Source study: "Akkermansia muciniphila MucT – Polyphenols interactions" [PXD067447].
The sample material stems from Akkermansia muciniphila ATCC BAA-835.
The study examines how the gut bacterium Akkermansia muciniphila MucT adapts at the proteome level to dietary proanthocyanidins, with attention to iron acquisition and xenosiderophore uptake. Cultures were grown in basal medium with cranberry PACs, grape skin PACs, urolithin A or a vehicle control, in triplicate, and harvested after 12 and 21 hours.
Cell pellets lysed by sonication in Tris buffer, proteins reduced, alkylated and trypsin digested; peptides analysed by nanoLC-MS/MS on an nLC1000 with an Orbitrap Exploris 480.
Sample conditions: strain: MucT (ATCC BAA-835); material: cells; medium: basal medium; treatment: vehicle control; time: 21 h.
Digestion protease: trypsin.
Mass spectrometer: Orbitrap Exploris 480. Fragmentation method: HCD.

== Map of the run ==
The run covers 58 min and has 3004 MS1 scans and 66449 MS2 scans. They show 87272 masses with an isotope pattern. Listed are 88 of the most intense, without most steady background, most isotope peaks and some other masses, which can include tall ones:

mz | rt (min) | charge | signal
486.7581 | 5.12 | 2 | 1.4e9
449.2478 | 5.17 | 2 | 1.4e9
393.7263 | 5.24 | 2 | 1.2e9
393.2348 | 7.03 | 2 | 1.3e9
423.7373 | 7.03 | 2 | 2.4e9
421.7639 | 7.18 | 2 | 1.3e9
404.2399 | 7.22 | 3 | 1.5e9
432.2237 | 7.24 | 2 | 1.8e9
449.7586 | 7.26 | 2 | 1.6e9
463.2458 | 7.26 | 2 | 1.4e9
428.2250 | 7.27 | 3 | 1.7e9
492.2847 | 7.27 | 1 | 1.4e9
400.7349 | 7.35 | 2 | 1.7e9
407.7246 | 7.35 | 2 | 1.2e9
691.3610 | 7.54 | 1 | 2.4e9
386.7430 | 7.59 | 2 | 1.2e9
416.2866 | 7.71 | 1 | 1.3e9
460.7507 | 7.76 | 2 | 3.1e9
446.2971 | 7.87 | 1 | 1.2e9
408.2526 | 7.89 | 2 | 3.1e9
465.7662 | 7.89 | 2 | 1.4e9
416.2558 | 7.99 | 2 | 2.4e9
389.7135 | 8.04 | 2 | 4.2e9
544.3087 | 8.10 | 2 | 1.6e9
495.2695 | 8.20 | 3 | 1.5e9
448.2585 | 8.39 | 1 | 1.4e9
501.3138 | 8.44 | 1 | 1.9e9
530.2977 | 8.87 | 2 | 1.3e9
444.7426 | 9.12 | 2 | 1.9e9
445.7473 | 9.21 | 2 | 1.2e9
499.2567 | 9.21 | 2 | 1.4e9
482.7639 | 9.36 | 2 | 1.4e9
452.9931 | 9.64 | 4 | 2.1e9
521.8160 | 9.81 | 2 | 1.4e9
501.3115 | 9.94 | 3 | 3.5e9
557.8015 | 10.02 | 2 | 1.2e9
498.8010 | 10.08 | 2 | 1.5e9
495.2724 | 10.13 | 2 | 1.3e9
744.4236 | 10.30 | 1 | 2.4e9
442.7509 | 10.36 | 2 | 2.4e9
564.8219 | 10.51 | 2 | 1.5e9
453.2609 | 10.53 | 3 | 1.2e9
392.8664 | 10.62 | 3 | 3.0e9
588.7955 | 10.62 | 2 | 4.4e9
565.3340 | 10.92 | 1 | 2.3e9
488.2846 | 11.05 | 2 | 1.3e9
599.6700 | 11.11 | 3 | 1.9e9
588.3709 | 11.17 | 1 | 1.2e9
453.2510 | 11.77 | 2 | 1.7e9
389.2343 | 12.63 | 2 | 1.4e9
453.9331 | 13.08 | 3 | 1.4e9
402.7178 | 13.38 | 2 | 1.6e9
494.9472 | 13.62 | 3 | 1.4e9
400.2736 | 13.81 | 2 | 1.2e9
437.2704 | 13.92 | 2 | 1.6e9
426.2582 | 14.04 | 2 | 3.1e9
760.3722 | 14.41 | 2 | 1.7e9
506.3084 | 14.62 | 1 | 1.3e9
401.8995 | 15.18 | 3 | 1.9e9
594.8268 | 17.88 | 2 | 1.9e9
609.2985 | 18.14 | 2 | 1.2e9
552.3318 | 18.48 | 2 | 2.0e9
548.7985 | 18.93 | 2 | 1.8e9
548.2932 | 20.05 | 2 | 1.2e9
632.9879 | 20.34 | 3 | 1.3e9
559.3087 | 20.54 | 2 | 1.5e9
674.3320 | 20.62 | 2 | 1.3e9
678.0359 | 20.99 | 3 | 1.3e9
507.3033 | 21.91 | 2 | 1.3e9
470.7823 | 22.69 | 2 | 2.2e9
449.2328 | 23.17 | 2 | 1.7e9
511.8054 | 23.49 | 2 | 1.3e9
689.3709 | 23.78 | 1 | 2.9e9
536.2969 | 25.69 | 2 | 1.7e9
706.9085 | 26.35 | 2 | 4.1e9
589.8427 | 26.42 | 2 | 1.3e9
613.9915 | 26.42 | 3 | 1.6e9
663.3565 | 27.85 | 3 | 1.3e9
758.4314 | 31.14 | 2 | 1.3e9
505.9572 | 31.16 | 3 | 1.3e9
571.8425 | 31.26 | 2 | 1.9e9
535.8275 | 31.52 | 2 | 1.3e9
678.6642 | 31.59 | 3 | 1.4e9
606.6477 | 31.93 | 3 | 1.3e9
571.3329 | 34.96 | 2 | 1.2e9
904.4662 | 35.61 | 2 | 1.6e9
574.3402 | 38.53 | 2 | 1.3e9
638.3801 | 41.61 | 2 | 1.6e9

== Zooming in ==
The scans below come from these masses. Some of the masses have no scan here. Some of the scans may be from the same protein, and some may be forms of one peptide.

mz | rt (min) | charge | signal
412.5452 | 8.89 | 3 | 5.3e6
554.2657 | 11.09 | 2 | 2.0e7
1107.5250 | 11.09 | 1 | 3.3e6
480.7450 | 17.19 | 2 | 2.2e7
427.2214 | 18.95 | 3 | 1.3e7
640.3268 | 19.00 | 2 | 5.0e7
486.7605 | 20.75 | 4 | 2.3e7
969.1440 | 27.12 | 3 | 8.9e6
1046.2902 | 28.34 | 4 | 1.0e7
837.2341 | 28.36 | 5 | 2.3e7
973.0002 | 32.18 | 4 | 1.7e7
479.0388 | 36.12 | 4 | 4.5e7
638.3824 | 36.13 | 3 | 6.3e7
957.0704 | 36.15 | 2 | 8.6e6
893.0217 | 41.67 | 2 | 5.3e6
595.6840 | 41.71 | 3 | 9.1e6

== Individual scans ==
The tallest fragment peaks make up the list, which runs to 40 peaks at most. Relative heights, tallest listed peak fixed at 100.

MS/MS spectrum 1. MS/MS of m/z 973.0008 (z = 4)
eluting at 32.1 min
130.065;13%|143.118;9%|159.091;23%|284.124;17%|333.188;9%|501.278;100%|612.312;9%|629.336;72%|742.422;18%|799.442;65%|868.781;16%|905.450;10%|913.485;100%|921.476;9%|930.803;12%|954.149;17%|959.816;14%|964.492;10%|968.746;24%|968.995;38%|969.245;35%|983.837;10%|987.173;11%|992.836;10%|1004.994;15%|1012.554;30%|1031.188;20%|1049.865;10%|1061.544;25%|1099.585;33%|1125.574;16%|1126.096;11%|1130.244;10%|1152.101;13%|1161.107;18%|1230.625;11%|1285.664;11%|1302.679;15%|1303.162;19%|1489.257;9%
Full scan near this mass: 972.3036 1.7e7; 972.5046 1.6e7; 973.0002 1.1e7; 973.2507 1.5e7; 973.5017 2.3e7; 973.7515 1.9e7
Suggested sequence: VTNWTLLRDQTTDAGHQALKAPADWSVNGIQPAGTR, highly likely, 90%
Protein: Sulfatase (Amuc_1755, B2UML7)
Fragment assignments:
y(3)	333.19
y(5)	501.28
y(6)	629.34
y(7)	742.42
y(8)	799.44
y(9)	913.49
y(10)	1012.55
y(12)	1285.66
y(24)++	1230.63
b(9)	1099.59
b(16)++	905.45
b(18)++	1004.99
b(19)++	1061.54
b(20)++	1125.57
b(21)++	1161.11
b(24)+++	868.78
b(25)+++	930.80
b(26)+++	959.82
b(27)+++	992.84
b(29)+++	1049.87
b(31)+++	1130.24
y(6)-NH3	612.31
b(21)-H2O++	1152.10
p-NH3++++	968.75
internal-PAD	284.12
immonium W	159.09
p-NH3++++ 13C	969.00
p-NH3++++ 13C2	969.25

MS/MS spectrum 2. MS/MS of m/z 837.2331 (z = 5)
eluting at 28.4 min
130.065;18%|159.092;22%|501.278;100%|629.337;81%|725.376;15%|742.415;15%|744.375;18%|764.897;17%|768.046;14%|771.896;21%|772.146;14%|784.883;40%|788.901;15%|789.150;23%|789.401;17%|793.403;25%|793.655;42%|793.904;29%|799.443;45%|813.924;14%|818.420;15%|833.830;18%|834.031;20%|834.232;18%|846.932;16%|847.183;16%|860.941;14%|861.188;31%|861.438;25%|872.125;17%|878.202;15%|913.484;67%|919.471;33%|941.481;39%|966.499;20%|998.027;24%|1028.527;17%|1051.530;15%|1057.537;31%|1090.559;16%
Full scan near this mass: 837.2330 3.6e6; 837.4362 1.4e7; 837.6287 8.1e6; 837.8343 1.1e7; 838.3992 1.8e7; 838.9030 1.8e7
Compared with scan 1, this peptide measures about 293.16 Da heavier. Shared peaks include scan 1's y(5), y(6), y(7), y(8) and y(9). Shifted by that mass, divided by the ion's charge: that scan's b(24)+++ to 966.50 (b(26)+++ here), b(25)+++ to 1028.53 (b(27)+++ here), b(26)+++ to 1057.54 (b(28)+++ here), b(27)+++ to 1090.56 (b(29)+++ here).
Suggested sequence: HRVTNWTLLRDQTTDAGHQALKAPADWSVNGIQPAGTR, highly likely, 90%
Protein: Sulfatase (Amuc_1755, B2UML7)
Fragment assignments:
y(5)	501.28
y(6)	629.34
y(7)	742.42
y(8)	799.44
y(9)	913.48
b(15)++	919.47
b(19)+++	744.38
b(20)+++	768.05
b(23)+++	872.13
b(26)+++	966.50
b(27)+++	1028.53
b(28)+++	1057.54
b(29)+++	1090.56
p-NH3^5	833.83
immonium W	159.09
p-NH3^5 13C	834.03
p-NH3^5 13C2	834.23

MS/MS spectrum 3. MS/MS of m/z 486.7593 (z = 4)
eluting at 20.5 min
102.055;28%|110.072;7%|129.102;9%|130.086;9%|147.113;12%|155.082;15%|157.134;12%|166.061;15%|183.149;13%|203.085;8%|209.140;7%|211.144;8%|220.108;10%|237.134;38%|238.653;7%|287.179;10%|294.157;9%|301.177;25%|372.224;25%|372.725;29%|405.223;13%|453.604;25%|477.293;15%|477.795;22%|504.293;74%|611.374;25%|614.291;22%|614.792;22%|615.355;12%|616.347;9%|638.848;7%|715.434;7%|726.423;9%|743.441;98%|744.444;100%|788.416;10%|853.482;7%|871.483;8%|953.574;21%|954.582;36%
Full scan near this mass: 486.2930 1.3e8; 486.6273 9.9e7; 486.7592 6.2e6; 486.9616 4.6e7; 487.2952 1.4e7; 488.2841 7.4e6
Suggested sequence: ASGTTHLPLTEEKIQYR, about even, 60% / something else, about even, 40%
Protein: Sulfatase (Amuc_1755, B2UML7), if the peptide is right
Fragment assignments:
y(10)++	638.85
immonium E	102.06
immonium H	110.07
Apparently also in the isolation window: VHGPIPLPTRIEK (3+), giving y(1) 147.11, b(2) 237.13, b(3) 294.16, b(5) 504.29, y(6) 743.44, y(8) 953.57

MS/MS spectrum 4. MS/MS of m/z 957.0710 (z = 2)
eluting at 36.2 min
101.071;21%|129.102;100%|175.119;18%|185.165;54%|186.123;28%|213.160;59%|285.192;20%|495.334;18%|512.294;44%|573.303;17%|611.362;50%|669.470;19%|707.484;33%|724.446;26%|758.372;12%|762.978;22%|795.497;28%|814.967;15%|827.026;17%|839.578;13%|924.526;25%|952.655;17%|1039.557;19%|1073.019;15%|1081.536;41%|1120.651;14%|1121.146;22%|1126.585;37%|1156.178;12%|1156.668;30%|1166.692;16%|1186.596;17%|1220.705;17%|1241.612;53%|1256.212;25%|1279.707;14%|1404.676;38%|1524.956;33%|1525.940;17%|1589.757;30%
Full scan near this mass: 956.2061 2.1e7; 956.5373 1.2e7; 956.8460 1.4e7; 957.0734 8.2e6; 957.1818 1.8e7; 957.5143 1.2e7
Suggested sequence: MEKPFTQVLGLPALLKK, highly likely, 90%
Protein: Sulfatase (Amuc_1755, B2UML7)
Fragment assignments:
y(6)	669.47
y(8)	839.58
y(9)	952.66
y(14)	1524.96
y(14)++	762.98
y(15)++	827.03
y(1)-H2O	129.10
immonium Q	101.07

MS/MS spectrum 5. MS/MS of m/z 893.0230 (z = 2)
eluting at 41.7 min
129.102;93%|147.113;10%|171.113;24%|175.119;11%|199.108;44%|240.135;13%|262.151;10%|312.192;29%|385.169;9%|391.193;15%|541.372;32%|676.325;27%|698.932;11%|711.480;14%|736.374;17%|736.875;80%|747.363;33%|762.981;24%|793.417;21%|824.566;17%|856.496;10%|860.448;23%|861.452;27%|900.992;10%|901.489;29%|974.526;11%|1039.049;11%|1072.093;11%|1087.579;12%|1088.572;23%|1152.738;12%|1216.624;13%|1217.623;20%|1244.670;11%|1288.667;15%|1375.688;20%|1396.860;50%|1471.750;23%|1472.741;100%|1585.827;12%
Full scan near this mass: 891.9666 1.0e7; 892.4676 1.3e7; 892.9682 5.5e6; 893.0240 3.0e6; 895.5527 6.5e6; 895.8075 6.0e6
Against scan 4, the neutral mass is about 128.10 Da lighter. Moved by the same mass, divided by the ion's charge: that scan's y(6) to 541.37 (y(5) here), y(8) to 711.48 (y(7) here), y(9) to 824.57 (y(8) here), y(14) to 1396.86 (y(13) here), y(14)++ to 698.93 (y(13)++ here).
Suggested sequence: MEKPFTQVLGLPALLK, highly likely, 90%
Protein: Sulfatase (Amuc_1755, B2UML7)
Fragment assignments:
y(1)	147.11
y(5)	541.37
y(7)	711.48
y(8)	824.57
y(11)	1152.74
y(13)	1396.86
y(13)++	698.93
y(14)++	762.98
b(11)	1244.67
y(1)-H2O	129.10
Apparently also in the isolation window: TPLPSAENLLAGLDESR (2+), giving y(1) 175.12, b(2) 199.11, y(2) 262.15, b(3) 312.19, y(3) 391.19, y(6) 676.33, y(7) 747.36, y(8) 860.45, y(10) 1087.58, y(11) 1216.62, y(14) 1471.75

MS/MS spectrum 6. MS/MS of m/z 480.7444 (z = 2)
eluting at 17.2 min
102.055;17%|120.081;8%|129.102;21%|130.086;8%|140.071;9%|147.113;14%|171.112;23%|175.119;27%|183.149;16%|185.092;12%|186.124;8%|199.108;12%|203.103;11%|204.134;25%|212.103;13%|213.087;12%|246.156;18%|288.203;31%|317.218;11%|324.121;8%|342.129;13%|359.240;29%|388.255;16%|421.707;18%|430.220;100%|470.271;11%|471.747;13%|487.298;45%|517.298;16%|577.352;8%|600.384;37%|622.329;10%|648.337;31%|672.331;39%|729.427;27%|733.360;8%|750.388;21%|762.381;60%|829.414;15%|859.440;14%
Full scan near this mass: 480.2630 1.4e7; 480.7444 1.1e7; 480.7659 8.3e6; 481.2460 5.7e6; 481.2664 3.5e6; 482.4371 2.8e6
Suggested sequence: TPNMEALGK, almost certain, 99%
Protein: Sulfatase (Amuc_1755, B2UML7)
Fragment assignments:
y(1)	147.11
y(2)	204.13
y(3)	317.22
y(4)	388.26
y(5)	517.30
y(6)	648.34
y(7)	762.38
y(8)	859.44
y(8)++	430.22
b(2)	199.11
y(1)-H2O	129.10
y(1)-NH3	130.09
y(2)-H2O	186.12
y(8)-NH3++	421.71
a(2)	171.11
internal-PN	212.10
immonium E	102.06

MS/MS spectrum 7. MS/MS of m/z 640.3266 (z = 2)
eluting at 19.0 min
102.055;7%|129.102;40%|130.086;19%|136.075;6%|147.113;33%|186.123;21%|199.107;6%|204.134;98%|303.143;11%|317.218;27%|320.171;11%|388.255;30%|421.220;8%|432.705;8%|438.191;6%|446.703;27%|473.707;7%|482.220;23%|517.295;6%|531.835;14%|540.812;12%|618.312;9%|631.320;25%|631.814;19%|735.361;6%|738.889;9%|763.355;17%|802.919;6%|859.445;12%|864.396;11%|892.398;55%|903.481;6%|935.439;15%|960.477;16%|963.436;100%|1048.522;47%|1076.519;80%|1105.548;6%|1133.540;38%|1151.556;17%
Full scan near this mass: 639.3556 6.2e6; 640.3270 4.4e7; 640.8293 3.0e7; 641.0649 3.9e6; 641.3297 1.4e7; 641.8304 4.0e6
Compared with scan 6, this peptide measures about 319.16 Da heavier. Recurring here: scan 6's y(1), y(2), y(3), y(4) and y(5).
Suggested sequence: YRTPNMEALGK, almost certain, 99%
Protein: Sulfatase (Amuc_1755, B2UML7)
Fragment assignments:
y(1)	147.11
y(2)	204.13
y(3)	317.22
y(4)	388.26
y(5)	517.30
y(9)	960.48
b(2)	320.17
b(3)	421.22
b(6)	763.36
b(7)	892.40
b(7)++	446.70
b(8)	963.44
b(8)++	482.22
b(9)	1076.52
b(10)	1133.54
y(1)-H2O	129.10
y(1)-NH3	130.09
y(2)-H2O	186.12
b(2)-NH3	303.14
b(7)-NH3++	438.19
b(8)-NH3++	473.71
a(6)	735.36
a(8)	935.44
a(9)	1048.52
a(10)	1105.55
p-H2O++	631.32
p-NH3++	631.81
internal-TP	199.11
immonium E	102.06
immonium Y	136.08

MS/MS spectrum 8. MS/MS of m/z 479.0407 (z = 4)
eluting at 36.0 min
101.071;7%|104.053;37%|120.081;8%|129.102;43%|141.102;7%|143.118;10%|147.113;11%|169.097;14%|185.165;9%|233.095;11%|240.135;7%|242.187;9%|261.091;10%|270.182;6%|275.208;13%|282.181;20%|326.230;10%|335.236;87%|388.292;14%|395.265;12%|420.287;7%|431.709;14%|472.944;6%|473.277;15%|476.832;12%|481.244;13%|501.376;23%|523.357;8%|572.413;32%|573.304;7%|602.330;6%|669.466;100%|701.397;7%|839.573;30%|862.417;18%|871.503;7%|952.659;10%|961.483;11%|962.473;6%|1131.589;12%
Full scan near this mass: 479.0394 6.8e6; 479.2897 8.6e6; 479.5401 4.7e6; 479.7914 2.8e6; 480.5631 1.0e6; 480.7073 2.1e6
The same neutral mass as scan 4, at another charge and at about the same time. The peaks in common include scan 4's y(6), y(8) and y(9).
Suggested sequence: MEKPFTQVLGLPALLKK, almost certain, 99%
Protein: Sulfatase (Amuc_1755, B2UML7)
Fragment assignments:
y(1)	147.11
y(2)	275.21
y(3)	388.29
y(4)	501.38
y(5)	572.41
y(6)	669.47
y(6)++	335.24
y(8)	839.57
y(8)++	420.29
y(9)	952.66
y(9)++	476.83
b(2)	261.09
b(7)	862.42
b(7)++	431.71
b(8)	961.48
b(8)++	481.24
b(10)	1131.59
y(1)-H2O	129.10
a(2)	233.10
internal-PA-CO	141.10
internal-PA	169.10
internal-LK	242.19
internal-VLG	270.18
internal-LPA	282.18
internal-LPAL	395.27
internal-PALLK	523.36
internal-PFTQV	573.30
immonium Q	101.07
immonium M	104.05
immonium F	120.08

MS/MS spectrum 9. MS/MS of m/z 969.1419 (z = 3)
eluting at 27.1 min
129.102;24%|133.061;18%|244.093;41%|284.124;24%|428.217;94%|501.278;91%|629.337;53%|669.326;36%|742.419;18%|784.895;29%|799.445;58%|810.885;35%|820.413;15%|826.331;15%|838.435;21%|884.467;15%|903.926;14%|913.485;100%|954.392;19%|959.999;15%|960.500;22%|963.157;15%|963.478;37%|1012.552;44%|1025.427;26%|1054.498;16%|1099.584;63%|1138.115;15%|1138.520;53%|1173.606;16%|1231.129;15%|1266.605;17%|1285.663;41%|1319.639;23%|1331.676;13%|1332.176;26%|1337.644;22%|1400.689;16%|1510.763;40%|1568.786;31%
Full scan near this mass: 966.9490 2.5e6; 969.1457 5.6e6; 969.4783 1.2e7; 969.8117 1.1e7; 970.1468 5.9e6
Against scan 1, this peptide measures about 983.57 Da lighter. Recurring here: scan 1's y(5), y(6), y(7), y(8), y(9), y(10) and y(12). Shifted by that mass, divided by the ion's charge: scan 1's b(21)++ to 669.33 (b(13)++ here).
Suggested sequence: DQTTDAGHQALKAPADWSVNGIQPAGTR, almost certain, 99%
Protein: Sulfatase (Amuc_1755, B2UML7)
Fragment assignments:
y(5)	501.28
y(6)	629.34
y(7)	742.42
y(8)	799.45
y(9)	913.49
y(10)	1012.55
y(11)	1099.58
y(12)	1285.66
y(13)	1400.69
y(15)	1568.79
y(15)++	784.90
y(16)++	820.41
y(17)++	884.47
y(26)++	1331.68
b(2)	244.09
b(8)	826.33
b(9)	954.39
b(10)	1025.43
b(11)	1138.52
b(12)	1266.61
b(13)	1337.64
b(13)++	669.33
b(16)++	810.89
b(17)++	903.93
b(13)-H2O	1319.64
p-NH3+++	963.48
internal-PAD	284.12
y(26)++ 13C	1332.18

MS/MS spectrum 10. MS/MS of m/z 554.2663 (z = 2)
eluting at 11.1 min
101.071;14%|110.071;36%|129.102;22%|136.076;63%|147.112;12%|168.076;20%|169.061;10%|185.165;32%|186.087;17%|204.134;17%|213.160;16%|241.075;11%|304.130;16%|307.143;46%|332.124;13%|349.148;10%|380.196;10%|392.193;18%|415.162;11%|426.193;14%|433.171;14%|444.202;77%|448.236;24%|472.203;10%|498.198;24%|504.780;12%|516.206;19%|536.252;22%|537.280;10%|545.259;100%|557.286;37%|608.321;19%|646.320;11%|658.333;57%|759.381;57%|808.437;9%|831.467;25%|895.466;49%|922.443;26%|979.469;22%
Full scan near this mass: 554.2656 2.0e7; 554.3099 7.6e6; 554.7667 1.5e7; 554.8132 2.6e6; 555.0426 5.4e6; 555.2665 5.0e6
Suggested sequence: QGYTTIHCGK, almost certain, 99%
Protein: Sulfatase (Amuc_1755, B2UML7)
Fragment assignments:
y(1)	147.11
y(2)	204.13
y(3)	307.14
y(4)	444.20
y(5)	557.29
y(6)	658.33
y(7)	759.38
y(7)++	380.20
y(8)	922.44
y(9)	979.47
b(2)	186.09
b(3)	349.15
y(1)-H2O	129.10
y(4)-H2O	426.19
b(2)-H2O	168.08
b(2)-NH3	169.06
b(3)-NH3	332.12
b(4)-NH3	433.17
b(6)-H2O	646.32
b(7)-H2O++	392.19
b(9)-H2O++	472.20
a(1)	101.07
p-H2O++	545.26
internal-HC	241.08
immonium H	110.07
immonium Y	136.08
Apparently also in the isolation window: VLSSLASM(+15.99)KR (2+), giving b(2) 213.16, y(4) 537.28, y(5) 608.32, y(7) 808.44, y(8) 895.47

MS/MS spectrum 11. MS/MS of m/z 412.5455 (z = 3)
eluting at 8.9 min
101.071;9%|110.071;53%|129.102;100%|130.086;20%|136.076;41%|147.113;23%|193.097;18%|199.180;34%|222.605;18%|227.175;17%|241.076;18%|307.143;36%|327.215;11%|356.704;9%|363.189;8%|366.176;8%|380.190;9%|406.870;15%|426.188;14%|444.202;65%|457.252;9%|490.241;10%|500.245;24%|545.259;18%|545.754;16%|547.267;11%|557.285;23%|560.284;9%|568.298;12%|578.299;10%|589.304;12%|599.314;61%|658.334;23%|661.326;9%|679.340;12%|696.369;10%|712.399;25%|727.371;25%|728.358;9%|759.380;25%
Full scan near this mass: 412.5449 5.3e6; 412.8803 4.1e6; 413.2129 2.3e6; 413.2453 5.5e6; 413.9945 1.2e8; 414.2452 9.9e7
Against scan 10, the neutral mass is about 128.10 Da heavier. Recurring here: that scan's y(1), y(3), y(4), y(5), y(6), y(7) and y(7)++.
Suggested sequence: KQGYTTIHCGK, almost certain, 99%
Protein: Sulfatase (Amuc_1755, B2UML7)
Fragment assignments:
y(1)	147.11
y(3)	307.14
y(4)	444.20
y(4)++	222.61
y(5)	557.29
y(6)	658.33
y(7)	759.38
y(7)++	380.19
y(9)++	490.24
b(5)	578.30
b(6)	679.34
b(10)++	545.26
y(1)-H2O	129.10
y(1)-NH3	130.09
y(4)-H2O	426.19
y(10)-NH3++	545.75
b(5)-H2O	560.28
b(6)-H2O	661.33
p-NH3+++	406.87
internal-HC	241.08
immonium Q	101.07
immonium H	110.07
immonium Y	136.08
Apparently also in the isolation window: LLVHESK (2+), giving b(2) 227.18, y(3) 363.19, y(4) 500.25, y(5) 599.31, y(6) 712.40

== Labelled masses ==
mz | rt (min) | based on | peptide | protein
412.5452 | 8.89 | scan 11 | KQGYTTIHCGK | Sulfatase (B2UML7)
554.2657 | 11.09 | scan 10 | QGYTTIHCGK | Sulfatase (B2UML7)
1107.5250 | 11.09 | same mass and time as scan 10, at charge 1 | QGYTTIHCGK | Sulfatase (B2UML7)
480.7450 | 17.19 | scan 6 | TPNMEALGK | Sulfatase (B2UML7)
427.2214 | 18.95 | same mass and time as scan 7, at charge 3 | YRTPNMEALGK | Sulfatase (B2UML7)
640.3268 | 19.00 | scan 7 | YRTPNMEALGK | Sulfatase (B2UML7)
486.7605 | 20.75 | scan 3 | ASGTTHLPLTEEKIQYR (uncertain) | Sulfatase (B2UML7), if the peptide is right
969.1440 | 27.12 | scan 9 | DQTTDAGHQALKAPADWSVNGIQPAGTR | Sulfatase (B2UML7)
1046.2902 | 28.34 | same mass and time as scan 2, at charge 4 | HRVTNWTLLRDQTTDAGHQALKAPADWSVNGIQPAGTR | Sulfatase (B2UML7)
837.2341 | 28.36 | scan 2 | HRVTNWTLLRDQTTDAGHQALKAPADWSVNGIQPAGTR | Sulfatase (B2UML7)
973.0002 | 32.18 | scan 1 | VTNWTLLRDQTTDAGHQALKAPADWSVNGIQPAGTR | Sulfatase (B2UML7)
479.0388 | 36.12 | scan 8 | MEKPFTQVLGLPALLKK | Sulfatase (B2UML7)
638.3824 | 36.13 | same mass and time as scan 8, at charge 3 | MEKPFTQVLGLPALLKK | Sulfatase (B2UML7)
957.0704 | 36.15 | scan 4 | MEKPFTQVLGLPALLKK | Sulfatase (B2UML7)
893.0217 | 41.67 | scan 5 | MEKPFTQVLGLPALLK | Sulfatase (B2UML7)
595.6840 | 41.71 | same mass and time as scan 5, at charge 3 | MEKPFTQVLGLPALLK | Sulfatase (B2UML7)

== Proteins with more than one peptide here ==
- Scans 1, 2, 4, 5, 6, 7, 8, 9, 10 and 11: 9 peptides of Sulfatase (Amuc_1755, B2UML7). These scans cover residues 73-83, 113-150 and 168-194 of its 562 residues. Scan 3 may belong here too.